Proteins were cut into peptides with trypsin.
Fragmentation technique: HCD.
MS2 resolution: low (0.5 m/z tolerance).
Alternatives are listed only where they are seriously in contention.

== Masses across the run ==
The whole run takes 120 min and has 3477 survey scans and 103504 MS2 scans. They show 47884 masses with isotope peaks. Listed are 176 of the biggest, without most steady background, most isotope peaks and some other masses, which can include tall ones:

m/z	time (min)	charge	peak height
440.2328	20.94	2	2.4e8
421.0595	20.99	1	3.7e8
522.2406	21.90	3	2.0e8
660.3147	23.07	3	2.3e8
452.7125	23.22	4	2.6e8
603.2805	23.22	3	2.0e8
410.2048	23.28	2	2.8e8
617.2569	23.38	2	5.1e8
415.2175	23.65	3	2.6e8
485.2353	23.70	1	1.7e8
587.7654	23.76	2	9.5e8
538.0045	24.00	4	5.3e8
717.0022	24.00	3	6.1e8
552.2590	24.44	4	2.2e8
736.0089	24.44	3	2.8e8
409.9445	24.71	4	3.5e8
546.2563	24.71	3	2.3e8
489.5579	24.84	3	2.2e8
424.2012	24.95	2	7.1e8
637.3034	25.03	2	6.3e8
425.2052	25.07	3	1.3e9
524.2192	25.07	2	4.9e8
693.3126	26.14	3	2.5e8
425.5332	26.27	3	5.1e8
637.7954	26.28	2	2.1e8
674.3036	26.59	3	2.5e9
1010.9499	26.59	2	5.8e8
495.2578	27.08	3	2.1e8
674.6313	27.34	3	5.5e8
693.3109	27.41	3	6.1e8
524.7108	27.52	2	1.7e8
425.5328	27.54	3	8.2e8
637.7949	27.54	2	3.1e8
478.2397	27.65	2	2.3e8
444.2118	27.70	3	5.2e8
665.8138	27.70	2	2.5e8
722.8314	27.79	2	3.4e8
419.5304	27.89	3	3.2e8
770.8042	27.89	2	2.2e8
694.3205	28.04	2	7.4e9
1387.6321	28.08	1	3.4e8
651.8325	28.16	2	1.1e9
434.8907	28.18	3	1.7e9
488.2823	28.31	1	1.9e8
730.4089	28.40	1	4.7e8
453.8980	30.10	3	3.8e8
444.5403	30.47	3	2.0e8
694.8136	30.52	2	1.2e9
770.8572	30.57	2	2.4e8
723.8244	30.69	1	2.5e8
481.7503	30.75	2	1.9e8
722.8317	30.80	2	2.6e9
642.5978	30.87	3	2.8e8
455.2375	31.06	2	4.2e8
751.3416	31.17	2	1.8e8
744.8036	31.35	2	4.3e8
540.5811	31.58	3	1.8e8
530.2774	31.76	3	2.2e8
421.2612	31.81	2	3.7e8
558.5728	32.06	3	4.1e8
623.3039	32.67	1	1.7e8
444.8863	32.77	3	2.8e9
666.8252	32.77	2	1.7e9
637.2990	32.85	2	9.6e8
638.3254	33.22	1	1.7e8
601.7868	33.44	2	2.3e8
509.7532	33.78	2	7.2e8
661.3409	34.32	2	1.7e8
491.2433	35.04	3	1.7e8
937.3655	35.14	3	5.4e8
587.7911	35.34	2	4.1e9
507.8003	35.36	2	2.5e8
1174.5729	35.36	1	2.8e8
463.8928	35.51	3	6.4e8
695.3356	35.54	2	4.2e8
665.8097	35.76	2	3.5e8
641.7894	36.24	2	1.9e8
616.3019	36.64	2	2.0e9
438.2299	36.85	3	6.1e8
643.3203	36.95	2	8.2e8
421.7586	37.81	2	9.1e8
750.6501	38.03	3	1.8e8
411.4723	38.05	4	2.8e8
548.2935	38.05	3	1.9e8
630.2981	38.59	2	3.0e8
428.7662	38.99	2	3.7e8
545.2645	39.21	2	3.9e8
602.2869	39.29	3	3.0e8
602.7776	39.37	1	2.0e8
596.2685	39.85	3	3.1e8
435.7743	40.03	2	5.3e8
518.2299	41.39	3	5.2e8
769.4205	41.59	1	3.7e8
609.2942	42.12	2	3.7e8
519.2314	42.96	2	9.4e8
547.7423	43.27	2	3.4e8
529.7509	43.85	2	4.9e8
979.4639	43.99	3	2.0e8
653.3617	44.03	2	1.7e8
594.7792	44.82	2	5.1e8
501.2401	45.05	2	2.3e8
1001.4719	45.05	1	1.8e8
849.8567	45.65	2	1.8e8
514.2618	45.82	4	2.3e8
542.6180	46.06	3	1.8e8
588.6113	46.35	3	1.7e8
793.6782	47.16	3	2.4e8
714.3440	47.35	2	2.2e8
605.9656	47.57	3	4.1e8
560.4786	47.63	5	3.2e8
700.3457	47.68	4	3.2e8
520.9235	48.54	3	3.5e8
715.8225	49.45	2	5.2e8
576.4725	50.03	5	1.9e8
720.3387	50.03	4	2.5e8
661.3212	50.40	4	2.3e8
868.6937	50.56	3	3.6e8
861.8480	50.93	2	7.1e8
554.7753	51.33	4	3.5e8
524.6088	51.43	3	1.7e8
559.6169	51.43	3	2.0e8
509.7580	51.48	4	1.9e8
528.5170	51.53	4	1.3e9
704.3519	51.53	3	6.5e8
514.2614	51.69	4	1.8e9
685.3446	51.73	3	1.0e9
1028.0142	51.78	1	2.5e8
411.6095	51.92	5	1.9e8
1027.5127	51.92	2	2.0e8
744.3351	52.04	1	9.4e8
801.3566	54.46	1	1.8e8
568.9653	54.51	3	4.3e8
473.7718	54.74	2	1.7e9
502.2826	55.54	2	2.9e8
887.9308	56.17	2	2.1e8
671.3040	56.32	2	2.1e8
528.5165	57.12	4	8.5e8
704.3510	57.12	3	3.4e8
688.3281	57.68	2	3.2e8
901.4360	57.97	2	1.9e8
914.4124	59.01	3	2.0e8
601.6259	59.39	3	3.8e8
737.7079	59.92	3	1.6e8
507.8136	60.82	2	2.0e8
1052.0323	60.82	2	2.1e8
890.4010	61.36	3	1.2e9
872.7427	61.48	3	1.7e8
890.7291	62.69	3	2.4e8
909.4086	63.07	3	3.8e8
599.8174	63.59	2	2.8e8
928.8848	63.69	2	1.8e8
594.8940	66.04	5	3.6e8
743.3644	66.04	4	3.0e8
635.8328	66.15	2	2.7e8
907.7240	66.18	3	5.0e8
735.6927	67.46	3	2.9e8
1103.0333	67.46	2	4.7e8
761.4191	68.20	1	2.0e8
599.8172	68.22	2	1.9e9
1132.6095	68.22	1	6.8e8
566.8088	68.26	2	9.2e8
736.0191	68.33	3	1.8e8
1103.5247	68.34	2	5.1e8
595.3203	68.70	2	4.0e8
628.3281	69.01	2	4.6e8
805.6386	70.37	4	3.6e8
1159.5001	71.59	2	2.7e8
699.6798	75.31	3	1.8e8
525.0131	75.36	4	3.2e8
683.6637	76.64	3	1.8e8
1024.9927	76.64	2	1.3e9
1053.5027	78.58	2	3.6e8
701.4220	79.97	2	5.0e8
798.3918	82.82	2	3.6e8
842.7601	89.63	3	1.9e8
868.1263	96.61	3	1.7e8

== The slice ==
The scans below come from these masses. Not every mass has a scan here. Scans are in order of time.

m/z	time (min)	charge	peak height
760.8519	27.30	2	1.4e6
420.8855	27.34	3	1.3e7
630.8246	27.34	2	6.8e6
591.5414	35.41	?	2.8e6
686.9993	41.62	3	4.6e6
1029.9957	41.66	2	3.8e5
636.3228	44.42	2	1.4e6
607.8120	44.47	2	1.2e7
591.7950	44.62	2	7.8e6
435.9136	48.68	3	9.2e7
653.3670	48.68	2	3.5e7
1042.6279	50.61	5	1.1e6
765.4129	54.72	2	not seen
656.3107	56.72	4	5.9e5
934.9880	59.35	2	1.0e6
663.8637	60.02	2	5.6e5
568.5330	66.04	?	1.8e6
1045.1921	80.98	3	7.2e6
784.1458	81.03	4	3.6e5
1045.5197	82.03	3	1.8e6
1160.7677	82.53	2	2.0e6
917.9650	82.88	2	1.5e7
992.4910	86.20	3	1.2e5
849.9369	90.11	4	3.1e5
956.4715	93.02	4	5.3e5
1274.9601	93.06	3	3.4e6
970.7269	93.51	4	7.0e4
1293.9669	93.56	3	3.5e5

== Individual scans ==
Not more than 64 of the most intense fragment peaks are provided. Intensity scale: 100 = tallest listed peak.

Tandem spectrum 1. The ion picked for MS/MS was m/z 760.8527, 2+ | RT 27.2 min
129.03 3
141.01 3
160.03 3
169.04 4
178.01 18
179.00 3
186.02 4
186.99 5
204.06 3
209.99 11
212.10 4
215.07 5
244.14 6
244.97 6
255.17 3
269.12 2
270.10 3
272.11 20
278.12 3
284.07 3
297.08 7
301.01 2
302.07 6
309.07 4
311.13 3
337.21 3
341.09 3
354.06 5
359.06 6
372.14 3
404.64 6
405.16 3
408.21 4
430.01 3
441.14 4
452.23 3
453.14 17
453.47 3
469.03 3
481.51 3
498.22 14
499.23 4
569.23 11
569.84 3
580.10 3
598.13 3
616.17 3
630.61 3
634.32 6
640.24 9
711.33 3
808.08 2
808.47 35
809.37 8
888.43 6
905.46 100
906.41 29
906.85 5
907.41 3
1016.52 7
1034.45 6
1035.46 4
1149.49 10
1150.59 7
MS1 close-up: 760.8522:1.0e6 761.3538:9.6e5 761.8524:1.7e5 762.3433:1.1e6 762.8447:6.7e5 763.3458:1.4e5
Fragment ions:
m/z 272.11: y2
m/z 498.22: y4
m/z 569.23: y5
m/z 640.24: y6
m/z 711.33: y7
m/z 808.47: y8
m/z 404.64: y8^2
m/z 905.46: y9
m/z 453.14: y9^2
m/z 1034.45: y10
m/z 1149.49: y11
m/z 129.03: b2
m/z 186.02: b3
m/z 372.14: b5
m/z 616.17: b7
m/z 255.17: y2-NH3
m/z 888.43: y9-NH3
m/z 1016.52: y10-H2O
m/z 354.06: b5-H2O
m/z 469.03: b6-H2O
m/z 598.13: b7-H2O
m/z 215.07: a4
m/z 499.23: y4 iso1
m/z 809.37: y8 iso1
m/z 906.41: y9 iso1
m/z 1035.46: y10 iso1
m/z 1150.59: y11 iso1
Shortlist:
1. GAGGEDEPPAAAPEPR, 99%

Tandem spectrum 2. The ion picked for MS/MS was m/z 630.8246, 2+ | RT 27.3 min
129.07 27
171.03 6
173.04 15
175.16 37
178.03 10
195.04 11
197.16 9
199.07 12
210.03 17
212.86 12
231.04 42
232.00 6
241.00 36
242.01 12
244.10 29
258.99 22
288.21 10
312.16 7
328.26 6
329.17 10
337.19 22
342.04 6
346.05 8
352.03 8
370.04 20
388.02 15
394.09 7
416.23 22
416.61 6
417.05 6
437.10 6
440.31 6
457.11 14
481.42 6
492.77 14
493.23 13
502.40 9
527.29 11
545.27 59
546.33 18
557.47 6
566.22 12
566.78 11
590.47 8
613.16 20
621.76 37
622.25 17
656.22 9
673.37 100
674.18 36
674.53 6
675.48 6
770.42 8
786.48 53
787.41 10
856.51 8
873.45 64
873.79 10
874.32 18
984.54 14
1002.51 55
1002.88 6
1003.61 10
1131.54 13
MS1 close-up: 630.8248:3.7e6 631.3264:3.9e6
Fragment ions:
m/z 175.16: y1
m/z 288.21: y2
m/z 416.23: y3
m/z 545.27: y4
m/z 673.37: y5
m/z 337.19: y5^2
m/z 786.48: y6
m/z 873.45: y7
m/z 437.10: y7^2
m/z 1002.51: y8
m/z 1131.54: y9
m/z 566.22: y9^2
m/z 258.99: b2
m/z 388.02: b3
m/z 527.29: y4-H2O
m/z 328.26: y5-H2O^2
m/z 984.54: y8-H2O
m/z 492.77: y8-H2O^2
m/z 557.47: y9-H2O^2
m/z 241.00: b2-H2O
m/z 370.04: b3-H2O
m/z 457.11: b4-H2O
m/z 231.04: a2
m/z 621.76: p-H2O^2
m/z 546.33: y4 iso1
m/z 674.18: y5 iso1
m/z 787.41: y6 iso1
Shortlist:
1. EEESLKEQLR, 99%

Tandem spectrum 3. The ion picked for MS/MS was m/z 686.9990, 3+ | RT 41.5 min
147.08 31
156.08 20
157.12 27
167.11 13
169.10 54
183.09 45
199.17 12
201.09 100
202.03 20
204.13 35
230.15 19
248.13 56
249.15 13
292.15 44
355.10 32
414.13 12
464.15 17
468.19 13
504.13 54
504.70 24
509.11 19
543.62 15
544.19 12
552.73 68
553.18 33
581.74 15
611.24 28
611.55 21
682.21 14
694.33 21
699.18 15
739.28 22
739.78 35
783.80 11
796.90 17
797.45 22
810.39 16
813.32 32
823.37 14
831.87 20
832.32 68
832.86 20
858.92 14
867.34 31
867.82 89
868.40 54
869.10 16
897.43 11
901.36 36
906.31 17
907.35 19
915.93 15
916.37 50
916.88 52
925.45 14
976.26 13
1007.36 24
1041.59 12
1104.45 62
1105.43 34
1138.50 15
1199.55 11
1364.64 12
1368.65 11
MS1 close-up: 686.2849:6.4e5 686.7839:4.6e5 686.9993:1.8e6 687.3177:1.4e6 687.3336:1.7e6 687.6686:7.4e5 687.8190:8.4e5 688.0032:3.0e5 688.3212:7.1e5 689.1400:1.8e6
Fragment ions:
m/z 147.08: y1
m/z 248.13: y2
m/z 464.15: y4
m/z 694.33: y6
m/z 906.31: y8
m/z 581.74: y10^2
m/z 682.21: y12^2
m/z 739.28: y13^2
m/z 832.32: y15^2
m/z 867.82: y16^2
m/z 916.37: y17^2
m/z 611.24: y17^3
m/z 468.19: b5
m/z 230.15: y2-H2O
m/z 832.86: b16-H2O^2
m/z 897.43: b17-H2O^2
m/z 201.09: a2
Shortlist:
1. EVPAADLSDRVPDTESETK, 99%

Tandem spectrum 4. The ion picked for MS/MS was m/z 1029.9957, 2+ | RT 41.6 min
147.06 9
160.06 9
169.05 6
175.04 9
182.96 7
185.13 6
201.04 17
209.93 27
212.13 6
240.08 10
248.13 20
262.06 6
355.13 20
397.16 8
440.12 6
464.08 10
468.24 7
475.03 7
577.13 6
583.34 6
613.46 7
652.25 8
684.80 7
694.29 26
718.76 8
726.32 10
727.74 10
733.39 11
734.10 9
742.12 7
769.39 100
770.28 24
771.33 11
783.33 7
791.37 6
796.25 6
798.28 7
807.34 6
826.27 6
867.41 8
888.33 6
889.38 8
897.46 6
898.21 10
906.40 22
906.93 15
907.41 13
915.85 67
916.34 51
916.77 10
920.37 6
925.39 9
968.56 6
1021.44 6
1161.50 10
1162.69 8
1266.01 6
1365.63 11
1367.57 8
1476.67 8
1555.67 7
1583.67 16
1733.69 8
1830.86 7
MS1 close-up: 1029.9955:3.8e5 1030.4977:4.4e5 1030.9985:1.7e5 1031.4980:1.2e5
The same neutral mass as scan 3, in a different charge state and at about the same time. Recurring here: scan 3's b5, y1, y2, y4, y6, y8 and y16^2.
Fragment ions:
m/z 147.06: y1
m/z 248.13: y2
m/z 464.08: y4
m/z 694.29: y6
m/z 906.40: y8
m/z 1161.50: y10
m/z 1476.67: y13
m/z 796.25: y14^2
m/z 1733.69: y16
m/z 867.41: y16^2
m/z 1830.86: y17
m/z 915.85: y17^2
m/z 397.16: b4
m/z 468.24: b5
m/z 583.34: b6
m/z 783.33: b8
m/z 1365.63: b13
m/z 734.10: b14^2
m/z 791.37: y7-H2O
m/z 888.33: y8-H2O
m/z 889.38: y8-NH3
m/z 212.13: b2-NH3
m/z 201.04: a2
m/z 440.12: a5
m/z 1162.69: y10 iso1
Shortlist:
1. EVPAADLSDRVPDTESETK, 99%

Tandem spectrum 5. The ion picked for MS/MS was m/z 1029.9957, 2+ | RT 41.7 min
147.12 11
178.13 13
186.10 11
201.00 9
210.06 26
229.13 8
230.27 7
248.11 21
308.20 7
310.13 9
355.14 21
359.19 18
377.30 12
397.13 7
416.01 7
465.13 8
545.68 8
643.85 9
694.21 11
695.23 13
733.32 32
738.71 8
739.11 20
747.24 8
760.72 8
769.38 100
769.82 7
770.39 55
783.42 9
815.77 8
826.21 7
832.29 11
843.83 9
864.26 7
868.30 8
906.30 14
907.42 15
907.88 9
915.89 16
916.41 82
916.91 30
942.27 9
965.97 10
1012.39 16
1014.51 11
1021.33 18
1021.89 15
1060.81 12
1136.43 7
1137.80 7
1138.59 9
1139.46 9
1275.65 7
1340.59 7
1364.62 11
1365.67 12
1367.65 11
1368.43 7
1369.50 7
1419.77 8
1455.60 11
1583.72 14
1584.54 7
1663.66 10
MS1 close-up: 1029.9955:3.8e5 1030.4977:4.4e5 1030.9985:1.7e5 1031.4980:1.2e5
The same precursor as scan 4 and at about the same time. Shared peaks include that scan's b4, b8, b13, y1, y2, y6 and y8.
Fragment ions:
m/z 147.12: y1
m/z 248.11: y2
m/z 377.30: y3
m/z 694.21: y6
m/z 906.30: y8
m/z 739.11: y13^2
m/z 916.41: y17^2
m/z 229.13: b2
m/z 397.13: b4
m/z 783.42: b8
m/z 1365.67: b13
m/z 359.19: y3-H2O
m/z 308.20: b3-H2O
m/z 1136.43: b11-NH3
m/z 201.00: a2
Shortlist:
1. EVPAADLSDRVPDTESETK, 99%

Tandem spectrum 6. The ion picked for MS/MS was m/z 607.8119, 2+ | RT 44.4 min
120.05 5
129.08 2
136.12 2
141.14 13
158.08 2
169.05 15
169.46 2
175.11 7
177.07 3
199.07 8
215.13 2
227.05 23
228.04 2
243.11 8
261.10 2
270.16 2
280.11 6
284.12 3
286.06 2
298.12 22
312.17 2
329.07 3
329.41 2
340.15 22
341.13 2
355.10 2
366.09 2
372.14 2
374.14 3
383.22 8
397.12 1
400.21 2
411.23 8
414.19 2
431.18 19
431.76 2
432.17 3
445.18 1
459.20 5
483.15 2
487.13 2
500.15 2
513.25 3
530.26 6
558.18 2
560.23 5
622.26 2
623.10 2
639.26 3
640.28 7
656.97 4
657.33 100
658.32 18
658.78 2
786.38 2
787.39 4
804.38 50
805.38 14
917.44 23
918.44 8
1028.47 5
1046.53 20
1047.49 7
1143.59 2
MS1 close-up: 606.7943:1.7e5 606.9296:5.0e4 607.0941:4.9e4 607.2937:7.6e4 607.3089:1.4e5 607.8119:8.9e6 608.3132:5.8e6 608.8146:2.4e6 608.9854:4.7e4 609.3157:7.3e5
Fragment ions:
m/z 175.11: y1
m/z 374.14: y3
m/z 431.18: y4
m/z 560.23: y5
m/z 657.33: y6
m/z 329.07: y6^2
m/z 804.38: y7
m/z 917.44: y8
m/z 459.20: y8^2
m/z 1046.53: y9
m/z 1143.59: y10
m/z 169.05: b2
m/z 298.12: b3
m/z 411.23: b4
m/z 558.18: b5
m/z 639.26: y6-H2O
m/z 640.28: y6-NH3
m/z 786.38: y7-H2O
m/z 787.39: y7-NH3
m/z 1028.47: y9-H2O
m/z 280.11: b3-H2O
m/z 141.14: a2
m/z 270.16: a3
m/z 383.22: a4
m/z 530.26: a5
m/z 120.05: immonium F
m/z 658.32: y6 iso1
m/z 805.38: y7 iso1
m/z 918.44: y8 iso1
m/z 1047.49: y9 iso1
Shortlist:
1. APELFPEGAQR, 99%

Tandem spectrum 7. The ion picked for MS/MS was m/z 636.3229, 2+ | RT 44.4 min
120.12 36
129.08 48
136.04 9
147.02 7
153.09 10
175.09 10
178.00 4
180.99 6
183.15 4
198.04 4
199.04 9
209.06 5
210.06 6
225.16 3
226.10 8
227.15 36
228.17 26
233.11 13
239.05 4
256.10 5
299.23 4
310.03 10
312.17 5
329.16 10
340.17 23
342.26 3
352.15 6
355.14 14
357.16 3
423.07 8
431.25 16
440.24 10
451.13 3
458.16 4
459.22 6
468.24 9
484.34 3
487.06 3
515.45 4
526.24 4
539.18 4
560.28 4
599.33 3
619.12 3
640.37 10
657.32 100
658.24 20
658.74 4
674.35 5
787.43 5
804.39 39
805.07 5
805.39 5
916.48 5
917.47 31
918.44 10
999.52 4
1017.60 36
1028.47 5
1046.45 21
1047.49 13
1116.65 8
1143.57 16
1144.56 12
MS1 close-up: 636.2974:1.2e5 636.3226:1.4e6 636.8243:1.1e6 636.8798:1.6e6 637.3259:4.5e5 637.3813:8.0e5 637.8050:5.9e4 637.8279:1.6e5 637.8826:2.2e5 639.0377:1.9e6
Relative to scan 6, the neutral mass is about 57.02 Da heavier. The peaks in common include scan 6's y5, y6, y6^2, y7, y8, y8^2, y9 and y10. Shifted by that mass: that scan's b2 to 226.10, b3 to 355.14, b4 to 468.24.
Fragment ions:
m/z 175.09: y1
m/z 431.25: y4
m/z 560.28: y5
m/z 657.32: y6
m/z 329.16: y6^2
m/z 804.39: y7
m/z 917.47: y8
m/z 459.22: y8^2
m/z 1046.45: y9
m/z 1143.57: y10
m/z 129.08: b1
m/z 226.10: b2
m/z 355.14: b3
m/z 468.24: b4
m/z 357.16: y3-NH3
m/z 640.37: y6-NH3
m/z 787.43: y7-NH3
m/z 1028.47: y9-H2O
m/z 209.06: b2-NH3
m/z 198.04: a2
m/z 440.24: a4
m/z 120.12: immonium F
m/z 658.24: y6 iso1
m/z 918.44: y8 iso1
m/z 1047.49: y9 iso1
m/z 1144.56: y10 iso1
Shortlist:
1. (+57.02)-APELFPEGAQR, 80%

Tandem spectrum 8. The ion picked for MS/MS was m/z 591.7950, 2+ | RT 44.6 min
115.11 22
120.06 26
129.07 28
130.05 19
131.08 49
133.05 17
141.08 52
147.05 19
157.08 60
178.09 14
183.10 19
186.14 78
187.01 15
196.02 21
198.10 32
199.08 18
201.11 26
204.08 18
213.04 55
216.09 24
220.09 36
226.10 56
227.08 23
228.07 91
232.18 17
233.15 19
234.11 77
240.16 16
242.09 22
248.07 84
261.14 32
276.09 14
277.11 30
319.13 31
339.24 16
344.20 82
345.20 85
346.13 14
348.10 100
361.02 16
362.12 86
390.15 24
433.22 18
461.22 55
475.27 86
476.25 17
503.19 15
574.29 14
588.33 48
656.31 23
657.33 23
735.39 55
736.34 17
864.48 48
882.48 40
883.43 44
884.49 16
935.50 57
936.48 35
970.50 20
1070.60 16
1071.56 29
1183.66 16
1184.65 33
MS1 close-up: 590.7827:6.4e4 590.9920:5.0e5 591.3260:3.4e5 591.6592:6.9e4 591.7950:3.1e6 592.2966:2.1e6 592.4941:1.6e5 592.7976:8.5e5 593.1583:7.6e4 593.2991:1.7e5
Fragment ions:
m/z 147.05: y1
m/z 234.11: y2
m/z 362.12: y3
m/z 475.27: y4
m/z 588.33: y5
m/z 735.39: y6
m/z 864.48: y7
m/z 433.22: y7^2
m/z 935.50: y8
m/z 248.07: b2
m/z 319.13: b3
m/z 129.07: y1-H2O
m/z 216.09: y2-H2O
m/z 220.09: a2
m/z 120.06: immonium F
m/z 476.25: y4 iso1
m/z 736.34: y6 iso1
m/z 936.48: y8 iso1
Shortlist:
1. SC(+57.02)AEFLIQSK, 99%

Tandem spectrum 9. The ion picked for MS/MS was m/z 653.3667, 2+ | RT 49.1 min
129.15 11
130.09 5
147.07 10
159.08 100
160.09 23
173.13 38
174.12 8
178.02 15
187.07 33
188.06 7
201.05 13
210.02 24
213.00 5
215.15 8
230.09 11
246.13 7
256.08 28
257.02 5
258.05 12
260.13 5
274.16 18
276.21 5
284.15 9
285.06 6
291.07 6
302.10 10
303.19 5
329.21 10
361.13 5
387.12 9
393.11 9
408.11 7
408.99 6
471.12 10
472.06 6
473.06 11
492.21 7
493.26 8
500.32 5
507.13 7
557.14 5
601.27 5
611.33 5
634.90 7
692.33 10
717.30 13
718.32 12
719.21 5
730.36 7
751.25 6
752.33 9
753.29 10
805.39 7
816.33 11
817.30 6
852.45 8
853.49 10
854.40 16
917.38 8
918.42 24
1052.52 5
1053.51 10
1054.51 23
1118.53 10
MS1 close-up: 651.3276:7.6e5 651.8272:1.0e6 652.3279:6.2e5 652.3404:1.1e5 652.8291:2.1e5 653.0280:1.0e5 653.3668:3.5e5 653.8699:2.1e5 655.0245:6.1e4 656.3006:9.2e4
Fragment ions:
m/z 147.07: y1
m/z 187.07: b2
m/z 274.16: b3
m/z 387.12: b4
m/z 129.15: y1-H2O
m/z 256.08: b3-H2O
m/z 159.08: a2
Shortlist:
1. SVSLSLTEVSGVK, 98%

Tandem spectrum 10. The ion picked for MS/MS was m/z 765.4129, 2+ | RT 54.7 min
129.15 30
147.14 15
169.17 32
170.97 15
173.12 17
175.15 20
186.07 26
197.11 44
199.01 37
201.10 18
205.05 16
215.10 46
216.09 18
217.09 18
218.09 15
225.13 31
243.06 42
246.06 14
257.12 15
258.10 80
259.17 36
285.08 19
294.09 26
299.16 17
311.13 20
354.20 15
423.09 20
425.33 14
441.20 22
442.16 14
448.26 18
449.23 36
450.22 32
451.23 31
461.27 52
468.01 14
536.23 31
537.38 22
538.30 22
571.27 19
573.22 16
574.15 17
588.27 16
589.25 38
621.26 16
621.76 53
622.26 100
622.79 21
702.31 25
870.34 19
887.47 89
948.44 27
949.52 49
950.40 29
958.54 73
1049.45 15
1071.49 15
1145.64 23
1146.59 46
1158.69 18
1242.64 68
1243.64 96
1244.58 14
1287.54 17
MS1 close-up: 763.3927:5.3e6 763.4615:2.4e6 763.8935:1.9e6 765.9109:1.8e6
Fragment ions:
m/z 147.14: y1
m/z 246.06: y2
m/z 461.27: y4
m/z 589.25: y5
m/z 702.31: y6
m/z 887.47: y8
m/z 958.54: y9
m/z 1071.49: y10
m/z 536.23: y10^2
m/z 1158.69: y11
m/z 1287.54: y12
m/z 243.06: b2
m/z 129.15: y1-H2O
m/z 571.27: y5-H2O
m/z 225.13: b2-H2O
m/z 354.20: b3-H2O
m/z 441.20: b4-H2O
m/z 215.10: a2
Shortlist:
1. ELESLAGQLQSQVK, 99%

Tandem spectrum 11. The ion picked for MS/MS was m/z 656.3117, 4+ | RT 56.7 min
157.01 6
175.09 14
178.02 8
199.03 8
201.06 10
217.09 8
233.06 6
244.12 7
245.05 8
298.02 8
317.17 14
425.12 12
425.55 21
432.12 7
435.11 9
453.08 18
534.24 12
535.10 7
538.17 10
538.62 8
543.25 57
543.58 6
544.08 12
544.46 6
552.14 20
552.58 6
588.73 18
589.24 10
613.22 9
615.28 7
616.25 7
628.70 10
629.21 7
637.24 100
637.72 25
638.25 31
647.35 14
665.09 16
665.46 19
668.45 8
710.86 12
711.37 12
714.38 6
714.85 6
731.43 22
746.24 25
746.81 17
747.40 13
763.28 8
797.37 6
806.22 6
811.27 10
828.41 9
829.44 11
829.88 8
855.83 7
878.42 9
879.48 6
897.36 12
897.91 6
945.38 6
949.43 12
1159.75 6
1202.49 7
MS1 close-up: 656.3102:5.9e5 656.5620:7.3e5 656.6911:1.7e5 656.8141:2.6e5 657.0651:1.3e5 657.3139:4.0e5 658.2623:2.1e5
Fragment ions:
m/z 175.09: y1
m/z 317.17: y3
m/z 543.25: y5
m/z 538.17: y9^2
m/z 588.73: y10^2
m/z 637.24: y11^2
m/z 425.55: y11^3
m/z 710.86: y12^2
m/z 746.24: y13^2
m/z 897.91: y16^2
m/z 245.05: b2
m/z 453.08: b4
m/z 552.14: b5
m/z 665.46: b6
m/z 828.41: b7
m/z 1202.49: b11
m/z 157.01: y1-H2O
m/z 797.37: y7-NH3
m/z 298.02: b3-H2O
m/z 435.11: b4-H2O
m/z 534.24: b5-H2O
m/z 897.36: b8-H2O
m/z 714.85: b13-H2O^2
m/z 217.09: a2
m/z 647.35: b6-H2O or y17-H2O^3
Shortlist:
1. EDAHVLYSSEAFPTNFRDPEAAR, 99%

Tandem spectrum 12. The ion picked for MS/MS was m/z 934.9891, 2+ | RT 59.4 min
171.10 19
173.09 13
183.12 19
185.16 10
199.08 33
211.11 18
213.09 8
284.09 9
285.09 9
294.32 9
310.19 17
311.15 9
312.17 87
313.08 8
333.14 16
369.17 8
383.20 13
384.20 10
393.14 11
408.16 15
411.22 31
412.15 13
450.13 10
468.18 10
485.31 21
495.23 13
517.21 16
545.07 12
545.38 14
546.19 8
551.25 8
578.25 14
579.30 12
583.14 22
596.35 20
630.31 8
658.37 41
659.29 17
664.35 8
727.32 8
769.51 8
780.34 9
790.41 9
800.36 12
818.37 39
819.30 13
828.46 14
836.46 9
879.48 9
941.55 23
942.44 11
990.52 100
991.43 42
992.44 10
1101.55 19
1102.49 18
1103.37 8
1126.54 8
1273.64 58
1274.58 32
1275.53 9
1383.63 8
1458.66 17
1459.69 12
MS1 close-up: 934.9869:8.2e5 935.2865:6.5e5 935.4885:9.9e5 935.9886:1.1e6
Fragment ions:
m/z 173.09: y2
m/z 333.14: y3
m/z 583.14: y5
m/z 836.46: y8
m/z 990.52: y10
m/z 545.38: y11^2
m/z 1273.64: y13
m/z 1458.66: y15
m/z 199.08: b2
m/z 312.17: b3
m/z 411.22: b4
m/z 468.18: b5
m/z 596.35: b6
m/z 780.34: b8
m/z 879.48: b9
m/z 664.35: y6-H2O
m/z 818.37: y8-H2O
m/z 1383.63: y14-H2O
m/z 393.14: b4-H2O
m/z 578.25: b6-H2O
m/z 171.10: a2
m/z 284.09: a3
m/z 383.20: a4
m/z 819.30: y8-H2O iso1
m/z 991.43: y10 iso1
m/z 1274.58: y13 iso1
m/z 1459.69: y15 iso1
Shortlist:
1. TPIVGQPSVPGGPVHLC(+57.02)PG, 99%

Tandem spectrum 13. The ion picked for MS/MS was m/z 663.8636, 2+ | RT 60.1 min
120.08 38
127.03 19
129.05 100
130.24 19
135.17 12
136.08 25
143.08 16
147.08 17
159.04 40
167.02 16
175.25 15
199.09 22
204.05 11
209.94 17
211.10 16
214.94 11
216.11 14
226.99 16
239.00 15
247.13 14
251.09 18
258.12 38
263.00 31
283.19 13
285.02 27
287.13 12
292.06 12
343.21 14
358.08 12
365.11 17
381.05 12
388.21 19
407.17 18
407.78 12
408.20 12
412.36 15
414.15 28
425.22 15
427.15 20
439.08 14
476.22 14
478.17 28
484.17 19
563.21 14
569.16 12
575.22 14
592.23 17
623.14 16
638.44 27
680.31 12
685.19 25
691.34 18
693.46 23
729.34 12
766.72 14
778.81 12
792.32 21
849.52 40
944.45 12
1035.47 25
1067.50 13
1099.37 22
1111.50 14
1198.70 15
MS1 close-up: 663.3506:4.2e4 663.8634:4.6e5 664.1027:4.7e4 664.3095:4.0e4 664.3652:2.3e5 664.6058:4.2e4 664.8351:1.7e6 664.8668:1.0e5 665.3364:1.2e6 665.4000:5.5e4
Fragment ions:
m/z 147.08: y1
m/z 388.21: y3
m/z 693.46: y6
m/z 849.52: y8
m/z 425.22: y8^2
m/z 1035.47: y9
m/z 1198.70: y10
m/z 292.06: b2
m/z 478.17: b3
m/z 129.05: y1-H2O
m/z 258.12: y2-NH3
m/z 792.32: b7 or y7
m/z 120.08: immonium F
m/z 136.08: immonium Y
m/z 159.04: immonium W
Shortlist:
1. KYWGVASFLQK, 99%

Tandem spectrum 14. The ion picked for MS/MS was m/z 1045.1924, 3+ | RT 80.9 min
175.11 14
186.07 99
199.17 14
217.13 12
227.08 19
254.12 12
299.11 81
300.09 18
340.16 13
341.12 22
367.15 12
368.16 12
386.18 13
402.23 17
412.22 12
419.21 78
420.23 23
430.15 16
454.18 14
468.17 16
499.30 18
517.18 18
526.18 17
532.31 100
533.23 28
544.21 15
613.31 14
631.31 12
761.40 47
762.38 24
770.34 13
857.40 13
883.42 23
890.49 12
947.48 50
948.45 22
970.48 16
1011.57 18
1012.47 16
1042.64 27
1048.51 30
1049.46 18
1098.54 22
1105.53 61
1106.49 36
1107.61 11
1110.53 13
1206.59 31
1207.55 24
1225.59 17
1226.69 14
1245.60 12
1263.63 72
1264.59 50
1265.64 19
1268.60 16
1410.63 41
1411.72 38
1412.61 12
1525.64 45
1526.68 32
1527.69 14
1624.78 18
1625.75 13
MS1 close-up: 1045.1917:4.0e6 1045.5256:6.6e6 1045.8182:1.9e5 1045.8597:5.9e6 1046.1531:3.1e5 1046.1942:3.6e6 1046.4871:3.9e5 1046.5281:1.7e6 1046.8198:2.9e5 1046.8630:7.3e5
Fragment ions:
m/z 175.11: y1
m/z 419.21: y3
m/z 532.31: y4
m/z 761.40: y7
m/z 890.49: y8
m/z 947.48: y9
m/z 1048.51: y10
m/z 1105.53: y11
m/z 1206.59: y12
m/z 1263.63: y13
m/z 1410.63: y14
m/z 1525.64: y15
m/z 1624.78: y16
m/z 186.07: b2
m/z 299.11: b3
m/z 412.22: b4
m/z 499.30: b5
m/z 1042.64: b10
m/z 1268.60: b12
m/z 402.23: y3-NH3
m/z 1245.60: y13-H2O
m/z 420.23: y3 iso1
m/z 533.23: y4 iso1
m/z 762.38: y7 iso1
m/z 948.45: y9 iso1
m/z 1049.46: y10 iso1
m/z 1106.49: y11 iso1
m/z 1207.55: y12 iso1
m/z 1264.59: y13 iso1
m/z 1411.72: y14 iso1
m/z 1526.68: y15 iso1
m/z 1625.75: y16 iso1
Shortlist:
1. ANLLSPFGKNPELQVDFGTGTGEGGDIPFR, 99%

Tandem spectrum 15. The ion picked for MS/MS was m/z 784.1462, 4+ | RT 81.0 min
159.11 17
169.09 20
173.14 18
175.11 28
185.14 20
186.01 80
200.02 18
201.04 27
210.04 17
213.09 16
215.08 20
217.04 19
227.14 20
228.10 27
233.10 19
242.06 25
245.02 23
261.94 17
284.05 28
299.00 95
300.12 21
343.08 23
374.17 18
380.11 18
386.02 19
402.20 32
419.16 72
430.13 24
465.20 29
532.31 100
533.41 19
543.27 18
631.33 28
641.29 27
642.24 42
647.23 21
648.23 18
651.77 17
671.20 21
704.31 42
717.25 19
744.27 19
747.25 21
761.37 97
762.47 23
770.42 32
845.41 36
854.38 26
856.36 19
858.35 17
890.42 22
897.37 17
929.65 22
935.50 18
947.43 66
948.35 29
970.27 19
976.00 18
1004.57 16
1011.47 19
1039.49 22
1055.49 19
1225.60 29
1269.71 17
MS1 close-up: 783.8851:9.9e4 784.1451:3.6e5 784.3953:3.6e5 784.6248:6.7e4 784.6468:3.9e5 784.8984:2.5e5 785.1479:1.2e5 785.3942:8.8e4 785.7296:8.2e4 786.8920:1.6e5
Same neutral mass as scan 14, at another charge and at about the same time. Recurring here: scan 14's b2, b3, y1, y3, y4, y7, y8 and y9.
Fragment ions:
m/z 175.11: y1
m/z 419.16: y3
m/z 210.04: y3^2
m/z 532.31: y4
m/z 647.23: y5
m/z 704.31: y6
m/z 761.37: y7
m/z 890.42: y8
m/z 947.43: y9
m/z 1269.71: y24^2
m/z 186.01: b2
m/z 299.00: b3
m/z 402.20: y3-NH3
m/z 533.41: y4 iso1
m/z 762.47: y7 iso1
m/z 948.35: y9 iso1
Shortlist:
1. ANLLSPFGKNPELQVDFGTGTGEGGDIPFR, 90%

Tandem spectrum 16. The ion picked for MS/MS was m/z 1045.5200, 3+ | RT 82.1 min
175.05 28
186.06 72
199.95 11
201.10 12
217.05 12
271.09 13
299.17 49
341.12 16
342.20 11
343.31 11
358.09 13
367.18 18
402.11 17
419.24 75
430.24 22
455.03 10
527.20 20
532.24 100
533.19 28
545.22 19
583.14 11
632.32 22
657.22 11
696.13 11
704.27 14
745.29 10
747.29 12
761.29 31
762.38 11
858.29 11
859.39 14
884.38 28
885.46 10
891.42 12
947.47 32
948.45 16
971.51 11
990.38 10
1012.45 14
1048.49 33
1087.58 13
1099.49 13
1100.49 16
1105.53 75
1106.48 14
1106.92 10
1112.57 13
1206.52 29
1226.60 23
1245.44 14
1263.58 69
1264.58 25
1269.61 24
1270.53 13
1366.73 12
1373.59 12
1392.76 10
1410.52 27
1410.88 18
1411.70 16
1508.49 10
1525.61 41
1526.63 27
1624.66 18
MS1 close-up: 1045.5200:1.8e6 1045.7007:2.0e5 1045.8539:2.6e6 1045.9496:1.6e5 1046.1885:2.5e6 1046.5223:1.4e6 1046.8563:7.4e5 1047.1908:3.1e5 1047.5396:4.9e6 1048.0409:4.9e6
Against scan 15, this peptide measures about 0.98 Da heavier. The peaks in common include scan 15's b2, b3, y1, y3, y4, y6, y7 and y9.
Fragment ions:
m/z 175.05: y1
m/z 419.24: y3
m/z 532.24: y4
m/z 704.27: y6
m/z 761.29: y7
m/z 947.47: y9
m/z 1048.49: y10
m/z 1105.53: y11
m/z 1206.52: y12
m/z 1263.58: y13
m/z 632.32: y13^2
m/z 1410.52: y14
m/z 1525.61: y15
m/z 1624.66: y16
m/z 186.06: b2
m/z 299.17: b3
m/z 1269.61: b12
m/z 271.09: a3
m/z 1112.57: a11
m/z 533.19: y4 iso1
m/z 762.38: y7 iso1
m/z 948.45: y9 iso1
m/z 1106.48: y11 iso1
m/z 1264.58: y13 iso1
m/z 1270.53: b12 iso1
m/z 1526.63: y15 iso1
Shortlist:
1. ANLLSPFGKN(+0.98)PELQVDFGTGTGEGGDIPFR, 75%

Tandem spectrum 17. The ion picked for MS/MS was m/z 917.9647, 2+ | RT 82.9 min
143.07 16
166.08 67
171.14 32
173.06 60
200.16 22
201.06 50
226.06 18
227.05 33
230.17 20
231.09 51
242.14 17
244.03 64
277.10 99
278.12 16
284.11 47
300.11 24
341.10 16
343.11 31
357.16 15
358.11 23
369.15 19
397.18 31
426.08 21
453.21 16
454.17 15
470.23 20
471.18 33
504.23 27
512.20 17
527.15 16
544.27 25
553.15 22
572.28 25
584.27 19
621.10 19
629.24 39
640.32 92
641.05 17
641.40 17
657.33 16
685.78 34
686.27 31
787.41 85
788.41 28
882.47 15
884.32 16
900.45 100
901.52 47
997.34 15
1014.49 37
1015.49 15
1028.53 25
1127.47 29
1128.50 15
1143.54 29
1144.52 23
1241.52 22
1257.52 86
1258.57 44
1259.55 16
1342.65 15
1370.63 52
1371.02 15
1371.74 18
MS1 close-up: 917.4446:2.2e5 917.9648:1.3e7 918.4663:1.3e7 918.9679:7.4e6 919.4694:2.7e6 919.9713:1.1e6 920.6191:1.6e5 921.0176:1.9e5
Fragment ions:
m/z 166.08: y1
m/z 244.03: b2
m/z 341.10: b3
m/z 470.23: b4
m/z 527.15: b5
m/z 640.32: b6
m/z 787.41: b7
m/z 900.45: b8
m/z 1028.53: b9
m/z 1143.54: b10
m/z 572.28: b10^2
m/z 1257.52: b11
m/z 629.24: b11^2
m/z 1370.63: b12
m/z 685.78: b12^2
m/z 277.10: y2-H2O
m/z 226.06: b2-H2O
m/z 227.05: b2-NH3
m/z 453.21: b4-NH3
m/z 882.47: b8-H2O
m/z 1342.65: a12
m/z 788.41: b7 iso1
m/z 901.52: b8 iso1
m/z 1144.52: b10 iso1
m/z 1258.57: b11 iso1
Shortlist:
1. KDPEGLFLQDNIVAEF, 99%

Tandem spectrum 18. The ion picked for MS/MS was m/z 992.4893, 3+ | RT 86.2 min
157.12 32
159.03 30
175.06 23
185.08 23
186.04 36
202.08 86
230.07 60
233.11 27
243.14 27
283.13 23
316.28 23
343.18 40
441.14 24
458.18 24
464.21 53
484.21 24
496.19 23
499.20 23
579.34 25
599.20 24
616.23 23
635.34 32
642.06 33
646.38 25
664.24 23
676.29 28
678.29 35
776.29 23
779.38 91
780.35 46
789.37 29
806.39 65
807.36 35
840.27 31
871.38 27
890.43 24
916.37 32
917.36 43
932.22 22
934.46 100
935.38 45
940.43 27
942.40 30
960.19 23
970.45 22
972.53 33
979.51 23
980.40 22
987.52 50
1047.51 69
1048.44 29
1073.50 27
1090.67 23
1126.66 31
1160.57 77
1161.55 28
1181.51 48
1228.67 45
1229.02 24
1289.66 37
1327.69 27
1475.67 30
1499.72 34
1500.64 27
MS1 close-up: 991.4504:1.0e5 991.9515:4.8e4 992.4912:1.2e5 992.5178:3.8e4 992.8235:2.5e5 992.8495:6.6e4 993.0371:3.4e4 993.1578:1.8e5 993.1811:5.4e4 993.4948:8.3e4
Fragment ions:
m/z 175.06: y1
m/z 779.38: y6
m/z 979.51: y8
m/z 1126.66: y9
m/z 1327.69: y11
m/z 664.24: y11^2
m/z 1499.72: y13
m/z 840.27: y23^3
m/z 230.07: b2
m/z 458.18: b4
m/z 789.37: b15^2
m/z 157.12: y1-H2O
m/z 202.08: a2
m/z 871.38: a9
m/z 343.18: y3 or b3
m/z 916.37: y25^3 or b18-H2O^2
m/z 780.35: y6 iso1
m/z 1500.64: y13 iso1
Shortlist:
1. (+57.02)-TALDSPSGIDFSDITANSFTVHWIAPR, 70%

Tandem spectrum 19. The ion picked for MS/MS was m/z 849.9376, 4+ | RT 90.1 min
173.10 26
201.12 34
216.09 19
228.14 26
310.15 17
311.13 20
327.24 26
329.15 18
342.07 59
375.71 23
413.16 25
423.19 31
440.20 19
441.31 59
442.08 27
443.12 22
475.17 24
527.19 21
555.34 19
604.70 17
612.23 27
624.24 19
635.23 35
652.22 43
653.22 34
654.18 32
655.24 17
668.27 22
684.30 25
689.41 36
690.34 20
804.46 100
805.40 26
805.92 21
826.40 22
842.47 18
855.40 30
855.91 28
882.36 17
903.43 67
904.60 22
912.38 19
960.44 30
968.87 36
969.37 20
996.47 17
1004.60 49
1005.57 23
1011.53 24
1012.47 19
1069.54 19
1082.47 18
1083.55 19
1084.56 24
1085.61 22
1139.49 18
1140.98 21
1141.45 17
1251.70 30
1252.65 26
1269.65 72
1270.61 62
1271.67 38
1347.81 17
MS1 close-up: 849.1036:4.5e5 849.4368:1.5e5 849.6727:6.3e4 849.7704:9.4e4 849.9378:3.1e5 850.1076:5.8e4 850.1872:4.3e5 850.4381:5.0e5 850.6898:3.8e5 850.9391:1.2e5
Fragment ions:
m/z 475.17: y4
m/z 689.41: y6
m/z 804.46: y7
m/z 903.43: y8
m/z 1004.60: y9
m/z 1347.81: y12
m/z 413.16: b7^2
m/z 1069.54: b9
m/z 1269.65: b11
m/z 635.23: b11^2
m/z 805.92: b14^2
m/z 855.40: b15^2
m/z 968.87: b17^2
m/z 1140.98: b20^2
m/z 1139.49: b10-NH3
m/z 1251.70: b11-H2O
m/z 684.30: b18^3 or b12^2
m/z 960.44: b17-NH3^2 or b17-H2O^2
m/z 690.34: y6 iso1
m/z 805.40: y7 iso1
m/z 904.60: y8 iso1
m/z 1005.57: y9 iso1
m/z 1270.61: b11 iso1
Shortlist:
1. KKEPVENDESIPEDVLNLDDLTVDTLTNLK, 99%

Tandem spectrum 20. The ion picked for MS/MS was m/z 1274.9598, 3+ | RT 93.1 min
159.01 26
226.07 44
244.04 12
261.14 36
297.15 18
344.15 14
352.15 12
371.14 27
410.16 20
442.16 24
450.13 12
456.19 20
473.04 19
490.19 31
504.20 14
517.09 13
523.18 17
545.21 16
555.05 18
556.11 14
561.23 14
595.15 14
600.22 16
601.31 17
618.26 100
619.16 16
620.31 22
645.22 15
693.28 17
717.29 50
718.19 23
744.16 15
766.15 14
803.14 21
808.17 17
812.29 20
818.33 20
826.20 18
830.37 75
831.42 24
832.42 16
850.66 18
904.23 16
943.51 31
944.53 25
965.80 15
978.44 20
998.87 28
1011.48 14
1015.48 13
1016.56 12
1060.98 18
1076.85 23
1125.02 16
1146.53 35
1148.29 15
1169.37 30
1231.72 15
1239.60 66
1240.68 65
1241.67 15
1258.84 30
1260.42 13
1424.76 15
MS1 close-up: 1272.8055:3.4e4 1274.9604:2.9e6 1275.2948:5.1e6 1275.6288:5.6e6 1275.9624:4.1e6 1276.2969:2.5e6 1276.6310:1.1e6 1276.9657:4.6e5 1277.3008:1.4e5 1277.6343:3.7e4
Fragment ions:
m/z 261.14: y2
m/z 504.20: y4
m/z 561.23: y5
m/z 618.26: y6
m/z 717.29: y7
m/z 830.37: y8
m/z 943.51: y9
m/z 1239.60: y12
m/z 620.31: y12^2
m/z 1424.76: y14
m/z 371.14: y3-H2O
m/z 600.22: y6-H2O
m/z 456.19: b4-H2O
m/z 159.01: immonium W
m/z 619.16: y6 iso1
m/z 718.19: y7 iso1
m/z 831.42: y8 iso1
m/z 1240.68: y12 iso1
Shortlist:
1. LSWSVVQGPFDSFVVQYQDTDGQPQALLVGGDQNK, 90%

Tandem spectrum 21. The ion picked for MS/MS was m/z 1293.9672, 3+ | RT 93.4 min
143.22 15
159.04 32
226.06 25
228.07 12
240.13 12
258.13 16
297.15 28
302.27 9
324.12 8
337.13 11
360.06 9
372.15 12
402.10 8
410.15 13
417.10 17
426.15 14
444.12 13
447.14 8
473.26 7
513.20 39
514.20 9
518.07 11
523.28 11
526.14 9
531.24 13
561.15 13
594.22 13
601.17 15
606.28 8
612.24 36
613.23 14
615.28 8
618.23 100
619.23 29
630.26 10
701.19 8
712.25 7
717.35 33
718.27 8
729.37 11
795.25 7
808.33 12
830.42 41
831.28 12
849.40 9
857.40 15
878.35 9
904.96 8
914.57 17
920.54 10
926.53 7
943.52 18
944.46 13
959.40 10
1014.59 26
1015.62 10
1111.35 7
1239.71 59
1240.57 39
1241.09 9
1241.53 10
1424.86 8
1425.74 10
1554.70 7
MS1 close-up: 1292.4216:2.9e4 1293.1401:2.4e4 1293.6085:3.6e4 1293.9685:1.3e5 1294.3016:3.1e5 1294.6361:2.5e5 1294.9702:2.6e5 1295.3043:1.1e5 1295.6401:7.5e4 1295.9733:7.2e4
Fragment ions:
m/z 561.15: y5
m/z 618.23: y6
m/z 717.35: y7
m/z 830.42: y8
m/z 943.52: y9
m/z 1014.59: y10
m/z 1239.71: y12
m/z 878.35: y17^2
m/z 258.13: b2
m/z 444.12: b3
m/z 531.24: b4
m/z 630.26: b5
m/z 729.37: b6
m/z 857.40: b7
m/z 914.57: b8
m/z 372.15: y3-NH3
m/z 601.17: y6-NH3
m/z 926.53: y9-NH3
m/z 240.13: b2-H2O
m/z 426.15: b3-H2O
m/z 513.20: b4-H2O
m/z 612.24: b5-H2O
m/z 1424.86: y14 or b25-H2O^2
m/z 159.04: immonium W
m/z 514.20: b4-H2O iso1
m/z 613.23: b5-H2O iso1
m/z 619.23: y6 iso1
m/z 718.27: y7 iso1
m/z 831.28: y8 iso1
m/z 944.46: y9 iso1
m/z 1015.62: y10 iso1
m/z 1240.57: y12 iso1
Shortlist:
1. (+57.02)-LSWSVVQGPFDSFVVQYQDTDGQPQALLVGGDQNK, 40%

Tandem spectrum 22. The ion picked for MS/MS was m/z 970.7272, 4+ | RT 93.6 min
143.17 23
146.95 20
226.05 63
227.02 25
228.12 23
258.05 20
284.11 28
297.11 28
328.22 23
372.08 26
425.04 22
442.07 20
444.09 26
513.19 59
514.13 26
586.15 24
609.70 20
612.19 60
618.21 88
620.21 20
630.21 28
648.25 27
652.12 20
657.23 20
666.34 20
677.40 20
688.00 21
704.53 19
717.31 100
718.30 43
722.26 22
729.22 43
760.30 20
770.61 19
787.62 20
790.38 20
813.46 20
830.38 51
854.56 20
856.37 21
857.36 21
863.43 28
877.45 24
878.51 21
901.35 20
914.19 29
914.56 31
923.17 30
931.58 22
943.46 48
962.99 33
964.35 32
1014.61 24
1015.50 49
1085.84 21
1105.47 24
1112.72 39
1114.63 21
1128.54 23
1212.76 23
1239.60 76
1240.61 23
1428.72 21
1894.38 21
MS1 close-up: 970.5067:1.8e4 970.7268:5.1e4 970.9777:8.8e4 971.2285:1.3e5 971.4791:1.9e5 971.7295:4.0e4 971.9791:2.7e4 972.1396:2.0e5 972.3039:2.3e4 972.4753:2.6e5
Fragment ions:
m/z 146.95: y1
m/z 618.21: y6
m/z 717.31: y7
m/z 830.38: y8
m/z 943.46: y9
m/z 1014.61: y10
m/z 1239.60: y12
m/z 620.21: y12^2
m/z 770.61: y15^2
m/z 258.05: b2
m/z 444.09: b3
m/z 630.21: b5
m/z 729.22: b6
m/z 857.36: b7
m/z 914.56: b8
m/z 372.08: y3-NH3
m/z 1128.54: y21-H2O^2
m/z 513.19: b4-H2O
m/z 612.19: b5-H2O
m/z 514.13: b4-H2O iso1
m/z 718.30: y7 iso1
m/z 1240.61: y12 iso1
Shortlist:
1. (+57.02)-LSWSVVQGPFDSFVVQYQDTDGQPQALLVGGDQNK, 40%

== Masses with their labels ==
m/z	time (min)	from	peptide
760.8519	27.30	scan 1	GAGGEDEPPAAAPEPR
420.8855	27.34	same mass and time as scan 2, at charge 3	EEESLKEQLR
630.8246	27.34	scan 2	EEESLKEQLR
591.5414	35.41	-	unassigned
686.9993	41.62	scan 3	EVPAADLSDRVPDTESETK
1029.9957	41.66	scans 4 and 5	EVPAADLSDRVPDTESETK
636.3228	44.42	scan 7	(+57.02)-APELFPEGAQR (uncertain)
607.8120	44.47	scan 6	APELFPEGAQR
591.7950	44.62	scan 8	SC(+57.02)AEFLIQSK
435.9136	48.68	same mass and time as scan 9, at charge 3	SVSLSLTEVSGVK
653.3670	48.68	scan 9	SVSLSLTEVSGVK
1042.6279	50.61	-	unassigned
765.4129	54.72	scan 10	ELESLAGQLQSQVK
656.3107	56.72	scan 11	EDAHVLYSSEAFPTNFRDPEAAR
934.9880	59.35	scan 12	TPIVGQPSVPGGPVHLC(+57.02)PG
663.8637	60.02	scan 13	KYWGVASFLQK
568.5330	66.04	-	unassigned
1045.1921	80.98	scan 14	ANLLSPFGKNPELQVDFGTGTGEGGDIPFR
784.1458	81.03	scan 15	ANLLSPFGKNPELQVDFGTGTGEGGDIPFR
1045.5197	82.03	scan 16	ANLLSPFGKN(+0.98)PELQVDFGTGTGEGGDIPFR (uncertain)
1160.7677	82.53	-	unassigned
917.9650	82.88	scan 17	KDPEGLFLQDNIVAEF
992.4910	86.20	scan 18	(+57.02)-TALDSPSGIDFSDITANSFTVHWIAPR (uncertain)
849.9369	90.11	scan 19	KKEPVENDESIPEDVLNLDDLTVDTLTNLK
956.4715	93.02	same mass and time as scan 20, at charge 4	LSWSVVQGPFDSFVVQYQDTDGQPQALLVGGDQNK
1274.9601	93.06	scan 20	LSWSVVQGPFDSFVVQYQDTDGQPQALLVGGDQNK
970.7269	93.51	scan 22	(+57.02)-LSWSVVQGPFDSFVVQYQDTDGQPQALLVGGDQNK (only a guess)
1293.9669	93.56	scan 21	(+57.02)-LSWSVVQGPFDSFVVQYQDTDGQPQALLVGGDQNK (only a guess)